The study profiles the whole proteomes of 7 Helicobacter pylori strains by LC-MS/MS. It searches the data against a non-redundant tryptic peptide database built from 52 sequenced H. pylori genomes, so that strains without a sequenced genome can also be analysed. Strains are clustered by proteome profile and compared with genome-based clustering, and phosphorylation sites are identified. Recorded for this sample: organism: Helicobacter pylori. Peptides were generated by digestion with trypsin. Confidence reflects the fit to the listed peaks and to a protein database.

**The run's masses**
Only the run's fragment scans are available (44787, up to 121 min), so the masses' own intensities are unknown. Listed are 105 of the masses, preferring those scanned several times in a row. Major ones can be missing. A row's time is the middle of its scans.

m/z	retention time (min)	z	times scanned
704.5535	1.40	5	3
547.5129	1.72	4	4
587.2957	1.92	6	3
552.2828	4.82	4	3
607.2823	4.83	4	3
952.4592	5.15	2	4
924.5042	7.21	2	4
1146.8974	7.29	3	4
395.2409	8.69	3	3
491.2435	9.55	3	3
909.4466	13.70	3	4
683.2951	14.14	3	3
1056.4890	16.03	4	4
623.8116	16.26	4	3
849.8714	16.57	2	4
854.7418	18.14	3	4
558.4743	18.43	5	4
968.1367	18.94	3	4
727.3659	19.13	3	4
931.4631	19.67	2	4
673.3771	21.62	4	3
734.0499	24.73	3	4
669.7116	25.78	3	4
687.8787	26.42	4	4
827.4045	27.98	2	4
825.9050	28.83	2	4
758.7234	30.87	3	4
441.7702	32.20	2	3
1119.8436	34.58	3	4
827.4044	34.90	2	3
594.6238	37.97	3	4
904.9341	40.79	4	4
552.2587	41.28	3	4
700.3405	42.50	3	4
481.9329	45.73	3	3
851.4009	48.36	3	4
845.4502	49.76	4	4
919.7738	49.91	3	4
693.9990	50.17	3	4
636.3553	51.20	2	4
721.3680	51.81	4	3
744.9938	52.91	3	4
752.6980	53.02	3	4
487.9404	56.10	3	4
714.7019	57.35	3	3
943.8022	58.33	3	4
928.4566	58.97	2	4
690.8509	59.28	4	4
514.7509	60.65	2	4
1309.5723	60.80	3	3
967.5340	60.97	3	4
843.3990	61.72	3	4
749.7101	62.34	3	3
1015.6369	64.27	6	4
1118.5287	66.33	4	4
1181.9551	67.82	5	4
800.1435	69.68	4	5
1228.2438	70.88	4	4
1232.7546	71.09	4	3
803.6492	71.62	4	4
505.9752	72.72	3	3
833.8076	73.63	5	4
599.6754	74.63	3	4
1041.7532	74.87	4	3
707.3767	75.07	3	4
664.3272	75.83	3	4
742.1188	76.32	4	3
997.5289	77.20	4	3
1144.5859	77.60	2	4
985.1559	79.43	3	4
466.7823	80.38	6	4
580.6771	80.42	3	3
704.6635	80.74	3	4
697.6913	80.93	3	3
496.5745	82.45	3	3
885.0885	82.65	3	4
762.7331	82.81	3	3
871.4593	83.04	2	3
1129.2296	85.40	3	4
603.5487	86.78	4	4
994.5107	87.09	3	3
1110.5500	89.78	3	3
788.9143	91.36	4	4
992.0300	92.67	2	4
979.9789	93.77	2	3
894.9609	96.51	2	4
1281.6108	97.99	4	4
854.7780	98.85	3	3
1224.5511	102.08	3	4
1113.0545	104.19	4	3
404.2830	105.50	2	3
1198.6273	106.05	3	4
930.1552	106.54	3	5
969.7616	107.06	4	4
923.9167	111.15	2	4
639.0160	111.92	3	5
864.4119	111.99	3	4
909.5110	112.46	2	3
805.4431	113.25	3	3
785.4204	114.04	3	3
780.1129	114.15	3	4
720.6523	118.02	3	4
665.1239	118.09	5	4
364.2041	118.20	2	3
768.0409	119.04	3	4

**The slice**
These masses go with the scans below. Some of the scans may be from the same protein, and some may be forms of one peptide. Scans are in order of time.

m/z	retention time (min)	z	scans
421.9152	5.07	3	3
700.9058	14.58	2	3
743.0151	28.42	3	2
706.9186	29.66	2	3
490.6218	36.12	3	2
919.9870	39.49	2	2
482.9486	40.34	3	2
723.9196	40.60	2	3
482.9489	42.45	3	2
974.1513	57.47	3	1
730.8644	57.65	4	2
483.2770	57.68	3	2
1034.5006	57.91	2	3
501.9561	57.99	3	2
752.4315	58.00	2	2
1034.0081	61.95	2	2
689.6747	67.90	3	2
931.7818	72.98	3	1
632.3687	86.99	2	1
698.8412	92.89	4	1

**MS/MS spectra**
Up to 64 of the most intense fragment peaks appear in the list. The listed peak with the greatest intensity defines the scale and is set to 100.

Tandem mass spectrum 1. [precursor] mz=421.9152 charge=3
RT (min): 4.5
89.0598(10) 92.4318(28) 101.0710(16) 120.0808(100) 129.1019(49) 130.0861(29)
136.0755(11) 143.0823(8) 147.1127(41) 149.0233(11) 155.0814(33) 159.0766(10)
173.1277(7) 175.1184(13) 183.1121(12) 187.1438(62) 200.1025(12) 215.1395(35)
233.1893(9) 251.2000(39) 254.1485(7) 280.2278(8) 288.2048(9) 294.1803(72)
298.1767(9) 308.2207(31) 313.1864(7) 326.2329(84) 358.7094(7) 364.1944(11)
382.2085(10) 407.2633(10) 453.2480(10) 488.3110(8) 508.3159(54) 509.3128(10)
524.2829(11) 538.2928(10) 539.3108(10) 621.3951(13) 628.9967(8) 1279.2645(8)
Assignment: QALSAATLTLFK
ID confidence: 99%
Also possible: n/a
Protein: UPF0174 protein HP_1588 (HP_1588, O26107) (or a close relative)
Annotation: 147.11 = y1 | 294.18 = y2 | 407.26 = y3 | 508.32 = y4 | 621.40 = y5 | 200.10 = b2 | 313.19 = b3 | 129.10 = y1-H2O | 130.09 = y1-NH3 | 382.21 = b4-H2O | 453.25 = b5-H2O | 524.28 = b6-H2O | 101.07 = a1 | 143.08 = int(AA) | 159.08 = int(SA) | 187.14 = int(TL-CO) | 215.14 = int(TL) | 120.08 = imm(F)

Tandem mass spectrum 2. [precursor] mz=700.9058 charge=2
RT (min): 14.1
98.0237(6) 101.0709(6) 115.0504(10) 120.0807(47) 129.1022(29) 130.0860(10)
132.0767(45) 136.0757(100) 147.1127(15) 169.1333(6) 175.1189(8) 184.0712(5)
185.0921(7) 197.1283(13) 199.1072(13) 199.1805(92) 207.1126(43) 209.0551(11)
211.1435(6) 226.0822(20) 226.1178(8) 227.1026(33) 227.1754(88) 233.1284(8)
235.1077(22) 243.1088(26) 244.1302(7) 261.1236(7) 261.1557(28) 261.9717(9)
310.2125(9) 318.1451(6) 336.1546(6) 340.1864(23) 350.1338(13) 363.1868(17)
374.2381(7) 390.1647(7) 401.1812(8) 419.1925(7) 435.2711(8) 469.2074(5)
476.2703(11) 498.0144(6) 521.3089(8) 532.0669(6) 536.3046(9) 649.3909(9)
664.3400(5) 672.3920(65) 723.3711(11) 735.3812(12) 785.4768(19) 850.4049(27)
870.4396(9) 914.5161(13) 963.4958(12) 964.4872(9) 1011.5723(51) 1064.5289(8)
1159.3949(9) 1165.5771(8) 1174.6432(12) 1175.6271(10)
Assignment: ILYPELPVITDK
ID confidence: 99%
Also possible: n/a
Protein: Cytochrome C biogenesis protein CcsA (C2R72_00820, A0A2T6VX95)
Annotation: 147.11 = y1 | 363.19 = y3 | 476.27 = y4 | 672.39 = y6 | 785.48 = y7 | 914.52 = y8 | 1011.57 = y9 | 1174.64 = y10 | 227.18 = b2 | 129.10 = y1-H2O | 130.09 = y1-NH3 | 244.13 = y2-H2O | 199.18 = a2 | 169.13 = int(PV-CO) | 197.13 = int(PV) | 199.11 = int(PE-CO) | 211.14 = int(LP) | 227.10 = int(PE) | 233.13 = int(YP-CO) | 261.12 = int(YP) | 310.21 = int(LPV) | 340.19 = int(PEL) | 390.16 = int(YPE) | 536.30 = int(PELPV) | 649.39 = int(PELPVI) | 136.08 = imm(Y)

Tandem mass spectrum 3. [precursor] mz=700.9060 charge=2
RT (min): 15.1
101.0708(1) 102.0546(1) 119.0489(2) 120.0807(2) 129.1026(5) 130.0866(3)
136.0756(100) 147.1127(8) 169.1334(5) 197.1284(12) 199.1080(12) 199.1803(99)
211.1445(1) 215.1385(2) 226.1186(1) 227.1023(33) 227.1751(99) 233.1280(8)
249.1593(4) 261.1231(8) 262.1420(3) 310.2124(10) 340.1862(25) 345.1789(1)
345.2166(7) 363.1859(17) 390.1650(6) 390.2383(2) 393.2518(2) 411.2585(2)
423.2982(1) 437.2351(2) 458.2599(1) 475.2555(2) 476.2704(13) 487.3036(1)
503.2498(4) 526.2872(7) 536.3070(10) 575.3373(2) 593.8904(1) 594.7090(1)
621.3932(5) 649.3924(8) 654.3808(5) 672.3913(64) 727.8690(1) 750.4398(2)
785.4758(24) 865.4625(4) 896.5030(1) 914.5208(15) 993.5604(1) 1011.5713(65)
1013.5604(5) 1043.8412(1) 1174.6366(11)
Same precursor as scan 2. The peaks in common include that scan's y1, y3, y4, y6, y7, y8, y9 and y10.
Assignment: ILYPELPVITDK
ID confidence: 99%
Also possible: n/a
Protein: Cytochrome C biogenesis protein CcsA (C2R72_00820, A0A2T6VX95)
Annotation: 147.11 = y1 | 262.14 = y2 | 363.19 = y3 | 476.27 = y4 | 575.34 = y5 | 672.39 = y6 | 785.48 = y7 | 914.52 = y8 | 1011.57 = y9 | 1174.64 = y10 | 227.18 = b2 | 390.24 = b3 | 129.10 = y1-H2O | 130.09 = y1-NH3 | 345.18 = y3-H2O | 458.26 = y4-H2O | 654.38 = y6-H2O | 896.50 = y8-H2O | 993.56 = y9-H2O | 199.18 = a2 | 169.13 = int(PV-CO) | 197.13 = int(PV) | 199.11 = int(PE-CO) | 211.14 = int(LP) | 215.14 = int(IT) | 227.10 = int(PE) | 233.13 = int(YP-CO) | 261.12 = int(YP) | 310.21 = int(LPV) | 340.19 = int(PEL) | 390.17 = int(YPE) | 411.26 = int(PVIT) | 423.30 = int(LPVI) | 503.25 = int(LYPE) | 526.29 = int(PVITD) | 536.31 = int(PELPV) | 649.39 = int(PELPVI) | 102.05 = imm(E) | 136.08 = imm(Y)

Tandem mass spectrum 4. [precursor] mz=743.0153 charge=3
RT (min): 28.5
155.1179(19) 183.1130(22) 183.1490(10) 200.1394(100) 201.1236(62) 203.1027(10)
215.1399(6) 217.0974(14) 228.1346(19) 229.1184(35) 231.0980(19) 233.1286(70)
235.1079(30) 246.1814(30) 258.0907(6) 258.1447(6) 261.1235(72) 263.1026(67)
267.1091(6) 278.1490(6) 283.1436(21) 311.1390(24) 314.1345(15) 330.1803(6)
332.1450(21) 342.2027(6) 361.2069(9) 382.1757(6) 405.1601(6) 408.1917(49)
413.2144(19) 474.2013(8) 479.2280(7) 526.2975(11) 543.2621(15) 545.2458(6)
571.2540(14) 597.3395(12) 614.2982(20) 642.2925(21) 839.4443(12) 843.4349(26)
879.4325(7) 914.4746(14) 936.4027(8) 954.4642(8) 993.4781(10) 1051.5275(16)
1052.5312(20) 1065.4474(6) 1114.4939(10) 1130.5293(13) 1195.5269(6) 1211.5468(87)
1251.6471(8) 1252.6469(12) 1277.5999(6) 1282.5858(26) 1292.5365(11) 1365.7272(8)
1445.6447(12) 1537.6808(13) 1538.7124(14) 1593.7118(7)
Assignment: NITETMPYFHNGQFWDVK
ID confidence: 90%
Also possible: n/a
Protein: Cytochrome C biogenesis protein CcsA (C2R72_00820, A0A2T6VX95)
Annotation: 246.18 = y2 | 361.21 = y3 | 879.43 = y7 | 993.48 = y8 | 1130.53 = y9 | 1277.60 = y10 | 228.13 = b2 | 200.14 = a2

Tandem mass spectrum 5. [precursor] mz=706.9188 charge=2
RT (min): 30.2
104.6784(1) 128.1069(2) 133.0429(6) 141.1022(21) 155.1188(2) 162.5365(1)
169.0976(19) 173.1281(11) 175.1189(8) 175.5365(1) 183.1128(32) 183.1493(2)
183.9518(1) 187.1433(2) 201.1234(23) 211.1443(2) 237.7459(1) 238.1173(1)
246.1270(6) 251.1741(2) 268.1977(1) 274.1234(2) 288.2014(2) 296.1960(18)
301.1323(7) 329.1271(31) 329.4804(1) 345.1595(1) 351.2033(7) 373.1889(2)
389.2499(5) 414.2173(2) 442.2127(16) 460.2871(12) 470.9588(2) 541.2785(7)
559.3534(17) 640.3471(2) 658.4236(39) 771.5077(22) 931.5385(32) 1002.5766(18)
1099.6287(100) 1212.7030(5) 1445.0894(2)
Assignment: VTIPAC[+57.0215]IVVATLR
ID confidence: 99%
Also possible: n/a
Protein: UPF0174 protein HP_1588 (HP_1588, O26107) (or a close relative)
Annotation: 175.12 = y1 | 288.20 = y2 | 389.25 = y3 | 460.29 = y4 | 559.35 = y5 | 658.42 = y6 | 771.51 = y7 | 931.54 = y8 | 1002.58 = y9 | 1099.63 = y10 | 1212.70 = y11 | 201.12 = b2 | 183.11 = b2-H2O | 296.20 = b3-H2O | 173.13 = a2 | 141.10 = int(PA-CO) | 169.10 = int(PA) | 183.15 = int(IP-CO) | 211.14 = int(IP) | 246.13 = int(C[+57.0215]I-CO) | 274.12 = int(C[+57.0215]I) | 329.13 = int(PAC[+57.0215]) | 345.16 = int(AC[+57.0215]I) | 373.19 = int(C[+57.0215]IV) | 442.21 = int(IPAC[+57.0215]) | 541.28 = int(PAC[+57.0215]IV) | 640.35 = int(PAC[+57.0215]IVV) | 133.04 = imm(C(cam))

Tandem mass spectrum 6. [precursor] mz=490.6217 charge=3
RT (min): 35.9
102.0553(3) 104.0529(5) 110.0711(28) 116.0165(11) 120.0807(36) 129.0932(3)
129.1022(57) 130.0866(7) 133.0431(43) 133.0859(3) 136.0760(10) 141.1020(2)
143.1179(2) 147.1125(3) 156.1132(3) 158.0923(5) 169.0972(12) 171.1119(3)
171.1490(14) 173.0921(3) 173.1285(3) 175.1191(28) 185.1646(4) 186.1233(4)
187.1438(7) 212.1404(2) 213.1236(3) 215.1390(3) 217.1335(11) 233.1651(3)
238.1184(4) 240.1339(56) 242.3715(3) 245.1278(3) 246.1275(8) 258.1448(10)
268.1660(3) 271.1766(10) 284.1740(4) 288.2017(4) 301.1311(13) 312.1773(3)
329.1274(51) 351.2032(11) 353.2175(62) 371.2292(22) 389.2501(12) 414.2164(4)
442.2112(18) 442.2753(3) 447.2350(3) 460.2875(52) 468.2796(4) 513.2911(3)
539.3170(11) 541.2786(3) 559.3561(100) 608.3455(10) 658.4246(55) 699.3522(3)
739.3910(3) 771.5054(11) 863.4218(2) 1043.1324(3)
Against scan 5, the neutral mass is about 57.02 Da heavier. Shared peaks include that scan's y1, y2, y3, y4, y5, y6 and y7. Moved by the same mass: that scan's b2 to 258.14.
Assignment: [+57.0215]-VTIPAC[+57.0215]IVVATLR
ID confidence: 75%
Also possible: n/a
Protein: UPF0174 protein HP_1588 (HP_1588, O26107) (or a close relative), if the peptide is right
Annotation: 175.12 = y1 | 288.20 = y2 | 389.25 = y3 | 460.29 = y4 | 559.36 = y5 | 658.42 = y6 | 771.51 = y7 | 258.14 = b2 | 371.23 = b3 | 468.28 = b4 | 539.32 = b5 | 699.35 = b6 | 158.09 = y1-NH3 | 271.18 = y2-NH3 | 186.12 = y3-H2O^2 | 442.28 = y4-H2O | 240.13 = b2-H2O | 353.22 = b3-H2O | 129.10 = a1 | 141.10 = int(PA-CO) | 143.12 = int(VA-CO) | 169.10 = int(PA) | 171.11 = int(VA) | 173.09 = int(AT) | 187.14 = int(TI-CO) | 215.14 = int(TI) | 329.13 = int(PAC[+57.0215]) | 442.21 = int(IPAC[+57.0215]) | 541.28 = int(PAC[+57.0215]IV) | 133.04 = imm(C(cam))

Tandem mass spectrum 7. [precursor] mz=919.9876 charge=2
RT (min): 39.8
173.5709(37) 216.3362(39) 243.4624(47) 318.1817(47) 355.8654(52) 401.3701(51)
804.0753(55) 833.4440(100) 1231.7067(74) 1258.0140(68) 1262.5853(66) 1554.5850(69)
Assignment: AFFNQSVLVSVGGISDAK
ID confidence: 60%
Also possible: n/a
Protein: a variant or close relative of Dihydroorotate dehydrogenase (quinone) (pyrD, O25655), if the peptide is right
Annotation: 833.44 = y9 | 1231.71 = y13

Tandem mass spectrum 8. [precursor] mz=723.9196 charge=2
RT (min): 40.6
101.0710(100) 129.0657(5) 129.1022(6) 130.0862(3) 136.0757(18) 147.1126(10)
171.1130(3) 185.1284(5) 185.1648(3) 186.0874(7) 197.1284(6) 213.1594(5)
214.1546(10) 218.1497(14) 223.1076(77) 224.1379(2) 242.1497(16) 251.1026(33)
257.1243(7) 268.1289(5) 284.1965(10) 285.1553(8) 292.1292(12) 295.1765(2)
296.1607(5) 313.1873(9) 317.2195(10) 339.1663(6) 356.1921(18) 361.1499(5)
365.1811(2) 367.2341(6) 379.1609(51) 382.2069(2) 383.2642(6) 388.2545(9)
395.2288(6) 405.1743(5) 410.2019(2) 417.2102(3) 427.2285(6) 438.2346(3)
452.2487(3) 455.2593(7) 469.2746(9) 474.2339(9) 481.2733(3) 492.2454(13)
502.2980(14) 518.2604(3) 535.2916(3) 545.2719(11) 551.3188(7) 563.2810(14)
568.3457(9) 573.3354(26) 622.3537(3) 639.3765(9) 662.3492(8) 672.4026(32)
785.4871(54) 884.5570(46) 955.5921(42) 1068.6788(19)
Assignment: SYQLAVIVANAVAK
ID confidence: 99%
Also possible: n/a
Protein: UPF0174 protein HP_1588 (HP_1588, O26107) (or a close relative)
Annotation: 147.11 = y1 | 218.15 = y2 | 317.22 = y3 | 388.25 = y4 | 502.30 = y5 | 573.34 = y6 | 672.40 = y7 | 785.49 = y8 | 884.56 = y9 | 955.59 = y10 | 1068.68 = y11 | 251.10 = b2 | 379.16 = b3 | 492.25 = b4 | 563.28 = b5 | 662.35 = b6 | 129.10 = y1-H2O | 130.09 = y1-NH3 | 361.15 = b3-H2O | 474.23 = b4-H2O | 545.27 = b5-H2O | 223.11 = a2 | 171.11 = int(AV) | 185.13 = int(LA) | 185.16 = int(VI-CO) | 186.09 = int(AN) | 213.16 = int(VI) | 214.15 = int(QL-CO) | 242.15 = int(QL) | 257.12 = int(ANA) | 284.20 = int(LAV) | 285.16 = int(VAN) | 292.13 = int(YQ) | 313.19 = int(QLA) | 356.19 = int(VANA) | 383.26 = int(AVIV) | 101.07 = imm(Q) | 136.08 = imm(Y)

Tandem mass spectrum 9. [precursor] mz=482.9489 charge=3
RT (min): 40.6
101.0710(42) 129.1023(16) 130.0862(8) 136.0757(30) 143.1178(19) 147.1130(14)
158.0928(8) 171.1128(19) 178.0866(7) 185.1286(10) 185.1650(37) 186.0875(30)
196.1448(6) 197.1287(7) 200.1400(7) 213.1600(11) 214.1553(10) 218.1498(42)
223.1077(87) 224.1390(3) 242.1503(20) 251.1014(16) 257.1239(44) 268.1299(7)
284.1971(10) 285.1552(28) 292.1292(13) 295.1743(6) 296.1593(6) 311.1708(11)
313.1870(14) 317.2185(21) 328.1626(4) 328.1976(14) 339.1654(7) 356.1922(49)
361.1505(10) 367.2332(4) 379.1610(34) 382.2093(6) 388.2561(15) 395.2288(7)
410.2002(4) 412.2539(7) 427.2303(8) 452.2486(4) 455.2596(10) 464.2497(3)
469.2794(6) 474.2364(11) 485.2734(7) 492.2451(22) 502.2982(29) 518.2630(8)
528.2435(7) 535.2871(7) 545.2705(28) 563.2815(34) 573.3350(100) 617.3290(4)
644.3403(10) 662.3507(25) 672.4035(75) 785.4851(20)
The same neutral mass as scan 8, at another charge and at about the same time. Shared peaks include that scan's y1, y2, y3, y4, y5, y6, y7 and y8.
Assignment: SYQLAVIVANAVAK
ID confidence: 99%
Also possible: n/a
Protein: UPF0174 protein HP_1588 (HP_1588, O26107) (or a close relative)
Annotation: 147.11 = y1 | 218.15 = y2 | 317.22 = y3 | 388.26 = y4 | 502.30 = y5 | 573.34 = y6 | 672.40 = y7 | 785.49 = y8 | 251.10 = b2 | 379.16 = b3 | 492.25 = b4 | 563.28 = b5 | 662.35 = b6 | 129.10 = y1-H2O | 130.09 = y1-NH3 | 200.14 = y2-H2O | 485.27 = y5-NH3 | 361.15 = b3-H2O | 474.24 = b4-H2O | 545.27 = b5-H2O | 644.34 = b6-H2O | 223.11 = a2 | 464.25 = a4 | 535.29 = a5 | 143.12 = int(AV-CO) | 158.09 = int(AN-CO) | 171.11 = int(AV) | 185.13 = int(LA) | 185.17 = int(VI-CO) | 186.09 = int(AN) | 213.16 = int(VI) | 214.16 = int(QL-CO) | 242.15 = int(QL) | 257.12 = int(ANA) | 284.20 = int(LAV) | 285.16 = int(VAN) | 292.13 = int(YQ) | 313.19 = int(QLA) | 356.19 = int(VANA) | 412.25 = int(QLAV) | 101.07 = imm(Q) | 136.08 = imm(Y)

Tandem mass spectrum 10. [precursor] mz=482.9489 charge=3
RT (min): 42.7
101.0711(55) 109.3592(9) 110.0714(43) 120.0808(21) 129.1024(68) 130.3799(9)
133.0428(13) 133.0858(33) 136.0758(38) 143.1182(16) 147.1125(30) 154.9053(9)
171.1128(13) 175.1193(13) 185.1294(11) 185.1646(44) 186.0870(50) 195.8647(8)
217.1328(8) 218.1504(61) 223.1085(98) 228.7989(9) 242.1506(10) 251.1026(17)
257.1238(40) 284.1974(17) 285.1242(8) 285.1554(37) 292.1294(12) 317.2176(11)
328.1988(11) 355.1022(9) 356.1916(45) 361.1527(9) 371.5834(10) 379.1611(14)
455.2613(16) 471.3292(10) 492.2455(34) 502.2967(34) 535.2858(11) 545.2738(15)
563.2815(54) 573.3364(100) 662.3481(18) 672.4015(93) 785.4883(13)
The same precursor as scan 9, but 2 min later. Recurring here: that scan's b6, y1, y2, y3, y5, y6, y7 and y8.
Assignment: SYQLAVIVANAVAK
ID confidence: 99%
Also possible: n/a
Protein: UPF0174 protein HP_1588 (HP_1588, O26107) (or a close relative)
Annotation: 147.11 = y1 | 218.15 = y2 | 317.22 = y3 | 502.30 = y5 | 573.34 = y6 | 672.40 = y7 | 785.49 = y8 | 251.10 = b2 | 379.16 = b3 | 492.25 = b4 | 563.28 = b5 | 662.35 = b6 | 129.10 = y1-H2O | 361.15 = b3-H2O | 545.27 = b5-H2O | 223.11 = a2 | 535.29 = a5 | 143.12 = int(AV-CO) | 171.11 = int(AV) | 185.13 = int(LA) | 186.09 = int(AN) | 242.15 = int(QL) | 257.12 = int(ANA) | 284.20 = int(LAV) | 285.16 = int(VAN) | 292.13 = int(YQ) | 356.19 = int(VANA) | 101.07 = imm(Q) | 136.08 = imm(Y)

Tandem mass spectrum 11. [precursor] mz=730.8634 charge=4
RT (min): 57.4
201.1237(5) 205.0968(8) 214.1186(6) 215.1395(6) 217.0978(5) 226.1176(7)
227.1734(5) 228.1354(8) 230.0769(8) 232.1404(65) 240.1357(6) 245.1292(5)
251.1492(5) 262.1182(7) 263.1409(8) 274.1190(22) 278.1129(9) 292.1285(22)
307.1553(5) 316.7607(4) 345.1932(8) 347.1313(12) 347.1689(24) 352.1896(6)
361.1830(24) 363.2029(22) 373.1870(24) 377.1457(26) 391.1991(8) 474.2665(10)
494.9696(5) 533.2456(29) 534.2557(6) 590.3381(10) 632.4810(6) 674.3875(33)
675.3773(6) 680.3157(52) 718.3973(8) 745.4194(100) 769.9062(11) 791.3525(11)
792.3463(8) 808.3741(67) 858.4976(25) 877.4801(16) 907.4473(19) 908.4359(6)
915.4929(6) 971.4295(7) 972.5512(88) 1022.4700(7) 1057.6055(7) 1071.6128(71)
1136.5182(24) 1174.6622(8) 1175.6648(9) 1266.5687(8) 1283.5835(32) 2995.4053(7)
Assignment: KNPHLLSSPTVYNSVFNDVQFWDGR
ID confidence: 99%
Also possible: n/a
Protein: Cytochrome C biogenesis protein CcsA (C2R72_00820, A0A2T6VX95)
Annotation: 232.14 = y2 | 347.17 = y3 | 533.25 = y4 | 680.32 = y5 | 808.37 = y6 | 907.45 = y7 | 1022.47 = y8 | 1136.52 = y9 | 1283.58 = y10 | 590.34 = b5 | 877.48 = b8 | 1174.66 = b11 | 769.91 = b14^2 | 791.35 = y6-NH3 | 1266.57 = y10-NH3 | 226.12 = b2-NH3 | 377.15 = int(FND) | 1175.66 = b11 M+1

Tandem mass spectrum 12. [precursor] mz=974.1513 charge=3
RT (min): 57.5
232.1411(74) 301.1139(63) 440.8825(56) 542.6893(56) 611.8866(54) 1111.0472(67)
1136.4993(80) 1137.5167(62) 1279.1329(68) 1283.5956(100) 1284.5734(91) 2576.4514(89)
Same neutral mass as scan 11, at another charge and at about the same time. Recurring here: that scan's y2, y9 and y10.
Assignment: KNPHLLSSPTVYNSVFNDVQFWDGR
ID confidence: 60%
Also possible: n/a
Protein: Cytochrome C biogenesis protein CcsA (C2R72_00820, A0A2T6VX95), if the peptide is right
Annotation: 232.14 = y2 | 1136.50 = y9 | 1283.60 = y10 | 1279.13 = b22-NH3^2

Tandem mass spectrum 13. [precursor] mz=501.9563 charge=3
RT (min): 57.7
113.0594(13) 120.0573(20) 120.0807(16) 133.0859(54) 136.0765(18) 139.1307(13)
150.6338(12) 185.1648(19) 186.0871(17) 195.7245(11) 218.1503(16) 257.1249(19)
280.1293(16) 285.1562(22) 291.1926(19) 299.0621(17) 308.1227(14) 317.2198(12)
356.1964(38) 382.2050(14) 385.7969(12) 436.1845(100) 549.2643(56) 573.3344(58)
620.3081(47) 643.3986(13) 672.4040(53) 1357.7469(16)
Against scan 9, this peptide measures about 57.02 Da heavier. The peaks in common include scan 9's y2, y3, y6 and y7. Moved by the same mass: scan 9's b2 to 308.12, b3 to 436.18, b4 to 549.26, b5 to 620.31.
Assignment: [+57.0215]-SYQLAVIVANAVAK
ID confidence: 75%
Also possible: n/a
Protein: UPF0174 protein HP_1588 (HP_1588, O26107) (or a close relative), if the peptide is right
Annotation: 218.15 = y2 | 317.22 = y3 | 573.33 = y6 | 672.40 = y7 | 308.12 = b2 | 436.18 = b3 | 549.26 = b4 | 620.31 = b5 | 1357.75 = b13 | 280.13 = a2 | 186.09 = int(AN) | 257.12 = int(ANA) | 285.16 = int(VAN) | 136.08 = imm(Y)

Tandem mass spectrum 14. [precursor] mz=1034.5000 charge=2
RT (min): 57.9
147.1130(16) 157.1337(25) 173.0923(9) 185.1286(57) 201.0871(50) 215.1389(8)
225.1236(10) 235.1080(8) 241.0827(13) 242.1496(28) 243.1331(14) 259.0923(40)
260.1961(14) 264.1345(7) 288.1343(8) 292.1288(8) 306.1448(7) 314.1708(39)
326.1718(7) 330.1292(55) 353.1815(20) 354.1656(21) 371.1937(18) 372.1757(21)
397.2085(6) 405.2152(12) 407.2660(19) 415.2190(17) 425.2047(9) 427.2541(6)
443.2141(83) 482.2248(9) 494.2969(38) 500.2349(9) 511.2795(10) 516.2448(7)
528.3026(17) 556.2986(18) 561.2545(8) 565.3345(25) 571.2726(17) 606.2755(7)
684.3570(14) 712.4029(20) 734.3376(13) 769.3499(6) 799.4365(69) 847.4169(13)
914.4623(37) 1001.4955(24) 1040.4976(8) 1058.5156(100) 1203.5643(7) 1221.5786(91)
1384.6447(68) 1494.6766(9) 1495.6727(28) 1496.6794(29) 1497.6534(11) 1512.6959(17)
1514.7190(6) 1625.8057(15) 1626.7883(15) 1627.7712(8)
Assignment: IAEELQYYGSN[+0.9840]SFASFIK
ID confidence: 99%
Also possible: n/a
Protein: UPF0174 protein HP_1588 (HP_1588, O26107) (or a close relative)
Annotation: 147.11 = y1 | 260.20 = y2 | 407.27 = y3 | 494.30 = y4 | 565.33 = y5 | 712.40 = y6 | 799.44 = y7 | 914.46 = y8 | 1001.50 = y9 | 1058.52 = y10 | 1221.58 = y11 | 1384.64 = y12 | 1512.70 = y13 | 185.13 = b2 | 314.17 = b3 | 443.21 = b4 | 556.30 = b5 | 684.36 = b6 | 847.42 = b7 | 1040.50 = y10-H2O | 1203.56 = y11-H2O | 1495.67 = y13-NH3 | 425.20 = b4-H2O | 157.13 = a2 | 415.22 = a4 | 528.30 = a5 | 173.09 = int(AE-CO) | 201.09 = int(AE) | 215.14 = int(EL-CO) | 225.12 = int(EL-H2O) | 235.11 = int(SF) | 241.08 = int(EE-H2O) | 242.15 = int(LQ) | 243.13 = int(EL) | 259.09 = int(EE) | 264.13 = int(QY-CO) | 288.13 = int(SFA-H2O) | 292.13 = int(QY) | 306.14 = int(SFA) | 330.13 = int(AEE) | 353.18 = int(ELQ-H2O) | 354.17 = int(EEL-H2O) | 371.19 = int(ELQ) | 372.18 = int(EEL) | 405.22 = int(LQY) | 500.23 = int(EELQ) | 1496.68 = y13-NH3 M+1

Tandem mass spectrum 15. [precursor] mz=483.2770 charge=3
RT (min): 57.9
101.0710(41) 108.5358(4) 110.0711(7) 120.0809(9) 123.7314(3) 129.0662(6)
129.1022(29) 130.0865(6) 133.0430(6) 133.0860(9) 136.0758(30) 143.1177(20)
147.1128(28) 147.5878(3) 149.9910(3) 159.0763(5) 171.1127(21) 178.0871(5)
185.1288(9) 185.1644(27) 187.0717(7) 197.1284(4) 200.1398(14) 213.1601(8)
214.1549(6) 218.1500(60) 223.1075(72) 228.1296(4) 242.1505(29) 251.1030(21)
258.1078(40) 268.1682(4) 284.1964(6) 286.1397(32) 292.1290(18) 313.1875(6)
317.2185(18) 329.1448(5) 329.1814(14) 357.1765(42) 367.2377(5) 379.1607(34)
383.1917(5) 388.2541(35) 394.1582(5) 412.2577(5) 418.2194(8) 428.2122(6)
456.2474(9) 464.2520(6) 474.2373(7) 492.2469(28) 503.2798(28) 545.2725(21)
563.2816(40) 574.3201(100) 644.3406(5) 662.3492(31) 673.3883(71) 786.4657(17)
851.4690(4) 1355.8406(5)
Assignment: SYQLAVIVADAVAK
ID confidence: 99%
Also possible: n/a
Protein: UPF0174 protein HP_1588 (HP_1588, O26107) (or a close relative)
Annotation: 147.11 = y1 | 218.15 = y2 | 317.22 = y3 | 388.25 = y4 | 503.28 = y5 | 574.32 = y6 | 673.39 = y7 | 786.47 = y8 | 251.10 = b2 | 379.16 = b3 | 492.25 = b4 | 563.28 = b5 | 662.35 = b6 | 129.10 = y1-H2O | 130.09 = y1-NH3 | 200.14 = y2-H2O | 474.24 = b4-H2O | 545.27 = b5-H2O | 644.34 = b6-H2O | 223.11 = a2 | 464.25 = a4 | 143.12 = int(AV-CO) | 159.08 = int(AD-CO) | 171.11 = int(AV) | 185.13 = int(LA) | 185.16 = int(VI-CO) | 187.07 = int(AD) | 213.16 = int(VI) | 214.15 = int(QL-CO) | 242.15 = int(QL) | 258.11 = int(ADA) | 284.20 = int(LAV) | 286.14 = int(VAD) | 292.13 = int(YQ) | 313.19 = int(QLA) | 357.18 = int(VADA) | 412.26 = int(QLAV) | 101.07 = imm(Q) | 136.08 = imm(Y)

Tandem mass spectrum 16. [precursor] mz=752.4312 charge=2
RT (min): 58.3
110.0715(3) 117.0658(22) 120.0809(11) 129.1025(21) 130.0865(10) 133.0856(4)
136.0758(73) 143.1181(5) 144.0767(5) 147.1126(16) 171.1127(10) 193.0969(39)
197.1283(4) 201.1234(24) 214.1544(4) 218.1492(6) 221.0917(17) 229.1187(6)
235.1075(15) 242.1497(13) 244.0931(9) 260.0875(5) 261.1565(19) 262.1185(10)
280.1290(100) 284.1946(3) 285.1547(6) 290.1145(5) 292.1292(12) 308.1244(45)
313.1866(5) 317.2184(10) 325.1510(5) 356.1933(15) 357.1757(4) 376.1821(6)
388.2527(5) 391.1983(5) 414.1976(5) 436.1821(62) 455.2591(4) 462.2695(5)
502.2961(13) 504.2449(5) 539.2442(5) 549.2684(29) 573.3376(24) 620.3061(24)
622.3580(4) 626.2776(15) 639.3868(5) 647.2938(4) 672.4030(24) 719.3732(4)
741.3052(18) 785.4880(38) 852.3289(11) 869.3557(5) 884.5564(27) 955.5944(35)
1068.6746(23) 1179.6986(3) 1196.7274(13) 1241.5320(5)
Against scan 9, this peptide measures about 57.02 Da heavier. Recurring here: that scan's y1, y2, y3, y4, y5, y6, y7 and y8. Moved by the same mass: scan 9's b2 to 308.12, b3 to 436.18, b4 to 549.27, b5 to 620.31, b6 to 719.37.
Assignment: [+57.0215]-SYQLAVIVANAVAK
ID confidence: 75%
Also possible: n/a
Protein: UPF0174 protein HP_1588 (HP_1588, O26107) (or a close relative), if the peptide is right
Annotation: 147.11 = y1 | 218.15 = y2 | 317.22 = y3 | 388.25 = y4 | 502.30 = y5 | 573.34 = y6 | 672.40 = y7 | 785.49 = y8 | 884.56 = y9 | 955.59 = y10 | 1068.67 = y11 | 1196.73 = y12 | 308.12 = b2 | 436.18 = b3 | 549.27 = b4 | 620.31 = b5 | 719.37 = b6 | 129.10 = y1-H2O | 130.09 = y1-NH3 | 201.12 = y2-NH3 | 1179.70 = y12-NH3 | 290.11 = b2-H2O | 117.07 = a1 | 280.13 = a2 | 143.12 = int(AV-CO) | 171.11 = int(AV) | 214.15 = int(QL-CO) | 242.15 = int(QL) | 284.19 = int(LAV) | 285.15 = int(VAN) | 292.13 = int(YQ) | 313.19 = int(QLA) | 356.19 = int(VANA) | 136.08 = imm(Y)

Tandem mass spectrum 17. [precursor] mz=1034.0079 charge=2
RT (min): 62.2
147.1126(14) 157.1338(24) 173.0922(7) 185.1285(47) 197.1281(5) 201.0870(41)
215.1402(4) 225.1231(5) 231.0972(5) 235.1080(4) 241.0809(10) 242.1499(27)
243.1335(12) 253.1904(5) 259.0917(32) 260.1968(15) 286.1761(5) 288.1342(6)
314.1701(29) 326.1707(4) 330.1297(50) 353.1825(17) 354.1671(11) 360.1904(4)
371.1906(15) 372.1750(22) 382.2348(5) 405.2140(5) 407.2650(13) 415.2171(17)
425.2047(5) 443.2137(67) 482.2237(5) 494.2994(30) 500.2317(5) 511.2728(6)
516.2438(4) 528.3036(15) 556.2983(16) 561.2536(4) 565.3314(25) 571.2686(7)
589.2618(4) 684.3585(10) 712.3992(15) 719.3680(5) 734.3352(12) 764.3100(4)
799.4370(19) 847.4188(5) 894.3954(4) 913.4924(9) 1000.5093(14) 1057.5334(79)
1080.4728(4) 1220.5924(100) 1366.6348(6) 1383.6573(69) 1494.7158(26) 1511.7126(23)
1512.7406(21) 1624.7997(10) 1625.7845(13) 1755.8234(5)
Compared with scan 14, this peptide measures about 0.98 Da lighter. The peaks in common include that scan's b7, y1, y2, y3, y4, y5, y6 and y7. Moved by the same mass: scan 14's y9 to 1000.51, y10 to 1057.53, y11 to 1220.59, y12 to 1383.66, y13 to 1511.71.
Assignment: IAEELQYYGSNSFASFIK
ID confidence: 99%
Also possible: n/a
Protein: UPF0174 protein HP_1588 (HP_1588, O26107) (or a close relative)
Annotation: 147.11 = y1 | 260.20 = y2 | 407.27 = y3 | 494.30 = y4 | 565.33 = y5 | 712.40 = y6 | 799.44 = y7 | 1000.51 = y9 | 1057.53 = y10 | 1220.59 = y11 | 1383.66 = y12 | 1511.71 = y13 | 1624.80 = y14 | 185.13 = b2 | 314.17 = b3 | 443.21 = b4 | 556.30 = b5 | 684.36 = b6 | 847.42 = b7 | 1366.63 = y12-NH3 | 425.20 = b4-H2O | 157.13 = a2 | 286.18 = a3 | 415.22 = a4 | 528.30 = a5 | 173.09 = int(AE-CO) | 201.09 = int(AE) | 215.14 = int(EL-CO) | 225.12 = int(EL-H2O) | 231.10 = int(EE-CO) | 235.11 = int(SF) | 241.08 = int(EE-H2O) | 242.15 = int(LQ) | 243.13 = int(EL) | 259.09 = int(EE) | 330.13 = int(AEE) | 353.18 = int(ELQ-H2O) | 354.17 = int(EEL-H2O) | 371.19 = int(ELQ) | 372.18 = int(EEL) | 405.21 = int(LQY) | 500.23 = int(EELQ)

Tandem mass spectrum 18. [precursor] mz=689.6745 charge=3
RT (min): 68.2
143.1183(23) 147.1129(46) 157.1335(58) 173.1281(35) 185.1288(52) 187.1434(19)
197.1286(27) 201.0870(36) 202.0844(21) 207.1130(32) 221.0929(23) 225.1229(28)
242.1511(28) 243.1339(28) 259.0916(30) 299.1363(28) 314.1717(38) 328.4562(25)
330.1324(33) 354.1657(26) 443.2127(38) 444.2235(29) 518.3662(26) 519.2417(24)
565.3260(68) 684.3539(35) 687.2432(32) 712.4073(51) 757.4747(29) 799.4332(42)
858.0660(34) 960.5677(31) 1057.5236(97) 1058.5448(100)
The same neutral mass as scan 17, in a different charge state, but 6 min later. Recurring here: that scan's b3, b4, b6, y1, y5, y6, y7 and y10.
Assignment: IAEELQYYGSNSFASFIK
ID confidence: 99%
Also possible: n/a
Protein: UPF0174 protein HP_1588 (HP_1588, O26107) (or a close relative)
Annotation: 147.11 = y1 | 565.33 = y5 | 712.41 = y6 | 799.43 = y7 | 1057.52 = y10 | 185.13 = b2 | 314.17 = b3 | 443.21 = b4 | 684.35 = b6 | 157.13 = a2 | 201.09 = int(AE) | 221.09 = int(YG) | 225.12 = int(EL-H2O) | 242.15 = int(LQ) | 243.13 = int(EL) | 259.09 = int(EE)

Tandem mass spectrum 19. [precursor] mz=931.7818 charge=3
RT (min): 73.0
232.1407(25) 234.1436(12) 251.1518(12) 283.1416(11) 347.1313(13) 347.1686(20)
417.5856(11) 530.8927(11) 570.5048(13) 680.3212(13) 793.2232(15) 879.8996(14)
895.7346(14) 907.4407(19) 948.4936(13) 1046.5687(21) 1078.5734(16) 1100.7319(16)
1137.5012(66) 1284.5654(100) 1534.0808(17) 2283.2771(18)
Relative to scan 11, the neutral mass is about 127.10 Da lighter. The peaks in common include that scan's y2, y3, y5 and y7.
Assignment: NPHLLSSPTVYNSVFN[+0.9840]DVQFWDGR
ID confidence: 85%
Also possible: n/a
Protein: Cytochrome C biogenesis protein CcsA (C2R72_00820, A0A2T6VX95)
Annotation: 232.14 = y2 | 347.17 = y3 | 680.32 = y5 | 907.44 = y7 | 1137.50 = y9 | 1284.57 = y10 | 1046.57 = b10 | 251.15 = int(HL)

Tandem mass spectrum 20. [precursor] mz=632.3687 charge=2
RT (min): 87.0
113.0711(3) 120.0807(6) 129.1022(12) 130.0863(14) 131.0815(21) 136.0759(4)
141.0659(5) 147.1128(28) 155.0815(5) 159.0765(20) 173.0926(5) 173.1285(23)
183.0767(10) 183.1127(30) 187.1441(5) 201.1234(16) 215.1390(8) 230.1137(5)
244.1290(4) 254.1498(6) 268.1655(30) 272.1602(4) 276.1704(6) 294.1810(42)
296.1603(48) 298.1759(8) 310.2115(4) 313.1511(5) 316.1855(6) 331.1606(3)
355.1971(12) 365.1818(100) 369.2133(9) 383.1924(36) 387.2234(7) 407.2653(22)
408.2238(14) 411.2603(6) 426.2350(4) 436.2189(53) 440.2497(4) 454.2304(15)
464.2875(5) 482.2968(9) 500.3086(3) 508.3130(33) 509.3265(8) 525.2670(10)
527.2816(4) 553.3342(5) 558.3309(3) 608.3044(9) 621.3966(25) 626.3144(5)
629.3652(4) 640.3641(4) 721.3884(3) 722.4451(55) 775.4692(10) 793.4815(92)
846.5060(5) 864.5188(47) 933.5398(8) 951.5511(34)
Same neutral mass as scan 1, in a different charge state, but 82 min later. Shared peaks include that scan's y1, y2, y3, y4 and y5.
Assignment: QALSAATLTLFK
ID confidence: 99%
Also possible: n/a
Protein: UPF0174 protein HP_1588 (HP_1588, O26107) (or a close relative)
Annotation: 147.11 = y1 | 294.18 = y2 | 407.27 = y3 | 508.31 = y4 | 621.40 = y5 | 722.45 = y6 | 793.48 = y7 | 864.52 = y8 | 951.55 = y9 | 129.10 = y1-H2O | 130.09 = y1-NH3 | 276.17 = y2-H2O | 775.47 = y7-H2O | 846.51 = y8-H2O | 933.54 = y9-H2O | 183.08 = b2-NH3 | 296.16 = b3-NH3 | 383.19 = b4-NH3 | 454.23 = b5-NH3 | 525.27 = b6-NH3 | 626.31 = b7-NH3 | 131.08 = int(SA-CO) | 141.07 = int(SA-H2O) | 155.08 = int(AT-H2O) | 159.08 = int(SA) | 173.09 = int(AT) | 173.13 = int(LS-CO) | 183.11 = int(LS-H2O) | 187.14 = int(TL-CO) | 201.12 = int(LS) | 215.14 = int(TL) | 230.11 = int(SAA) | 244.13 = int(AAT) | 254.15 = int(ALS-H2O) | 272.16 = int(ALS) | 298.18 = int(TLT-H2O) | 316.19 = int(TLT) | 331.16 = int(SAAT) | 387.22 = int(ATLT) | 120.08 = imm(F)

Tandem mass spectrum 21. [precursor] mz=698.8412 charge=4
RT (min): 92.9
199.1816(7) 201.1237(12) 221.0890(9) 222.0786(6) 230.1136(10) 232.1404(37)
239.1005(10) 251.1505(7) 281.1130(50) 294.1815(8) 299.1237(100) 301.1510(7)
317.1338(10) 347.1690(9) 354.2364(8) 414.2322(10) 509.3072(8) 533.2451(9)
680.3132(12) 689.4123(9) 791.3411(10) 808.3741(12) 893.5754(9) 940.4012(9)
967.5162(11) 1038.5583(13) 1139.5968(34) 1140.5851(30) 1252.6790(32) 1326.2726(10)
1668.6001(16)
Compared with scan 19, this peptide measures about 0.99 Da lighter. Recurring here: scan 19's y2, y3 and y5.
Assignment: NPHLLSSPTVYNSVFNDVQFWDGR
ID confidence: 60%
Also possible: n/a
Protein: Cytochrome C biogenesis protein CcsA (C2R72_00820, A0A2T6VX95), if the peptide is right
Annotation: 232.14 = y2 | 347.17 = y3 | 533.25 = y4 | 680.31 = y5 | 808.37 = y6 | 791.34 = y6-NH3

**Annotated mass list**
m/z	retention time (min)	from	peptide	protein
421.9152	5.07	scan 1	QALSAATLTLFK	HP_1588 (or a close relative)
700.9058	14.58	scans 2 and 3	ILYPELPVITDK	Cytochrome C biogenesis protein CcsA (A0A2T6VX95)
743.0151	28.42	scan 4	NITETMPYFHNGQFWDVK	Cytochrome C biogenesis protein CcsA (A0A2T6VX95)
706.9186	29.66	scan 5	VTIPAC[+57.0215]IVVATLR	HP_1588 (or a close relative)
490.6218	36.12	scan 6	[+57.0215]-VTIPAC[+57.0215]IVVATLR (uncertain)	HP_1588 (or a close relative), if the peptide is right
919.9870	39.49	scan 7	AFFNQSVLVSVGGISDAK (uncertain)	a variant or close relative of pyrD, if the peptide is right
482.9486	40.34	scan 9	SYQLAVIVANAVAK	HP_1588 (or a close relative)
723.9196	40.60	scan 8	SYQLAVIVANAVAK	HP_1588 (or a close relative)
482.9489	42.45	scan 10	SYQLAVIVANAVAK	HP_1588 (or a close relative)
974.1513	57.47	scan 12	KNPHLLSSPTVYNSVFNDVQFWDGR (uncertain)	Cytochrome C biogenesis protein CcsA (A0A2T6VX95), if the peptide is right
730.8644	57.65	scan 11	KNPHLLSSPTVYNSVFNDVQFWDGR	Cytochrome C biogenesis protein CcsA (A0A2T6VX95)
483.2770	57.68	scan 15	SYQLAVIVADAVAK	HP_1588 (or a close relative)
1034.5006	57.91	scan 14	IAEELQYYGSN[+0.9840]SFASFIK	HP_1588 (or a close relative)
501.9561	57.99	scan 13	[+57.0215]-SYQLAVIVANAVAK (uncertain)	HP_1588 (or a close relative), if the peptide is right
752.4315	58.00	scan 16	[+57.0215]-SYQLAVIVANAVAK (uncertain)	HP_1588 (or a close relative), if the peptide is right
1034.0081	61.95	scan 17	IAEELQYYGSNSFASFIK	HP_1588 (or a close relative)
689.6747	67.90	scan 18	IAEELQYYGSNSFASFIK	HP_1588 (or a close relative)
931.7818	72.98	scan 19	NPHLLSSPTVYNSVFN[+0.9840]DVQFWDGR	Cytochrome C biogenesis protein CcsA (A0A2T6VX95)
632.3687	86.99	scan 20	QALSAATLTLFK	HP_1588 (or a close relative)
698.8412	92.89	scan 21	NPHLLSSPTVYNSVFNDVQFWDGR (uncertain)	Cytochrome C biogenesis protein CcsA (A0A2T6VX95), if the peptide is right

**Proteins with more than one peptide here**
- Scans 1, 5, 8, 9, 10, 14, 15, 17, 18 and 20: 5 peptides of UPF0174 protein HP_1588 (HP_1588, O26107). These scans cover residues 61-78, 147-158, 164-177 and 223-235 of its 253 residues. Each could also come from a close relative. Scans 6, 13 and 16 may belong here too.
- Scans 2, 3, 4, 11 and 19: 4 peptides of Cytochrome C biogenesis protein CcsA (C2R72_00820, A0A2T6VX95). These scans cover residues 112-136, 279-296 and 333-344 of its 350 residues. Scans 12 and 21 may belong here too.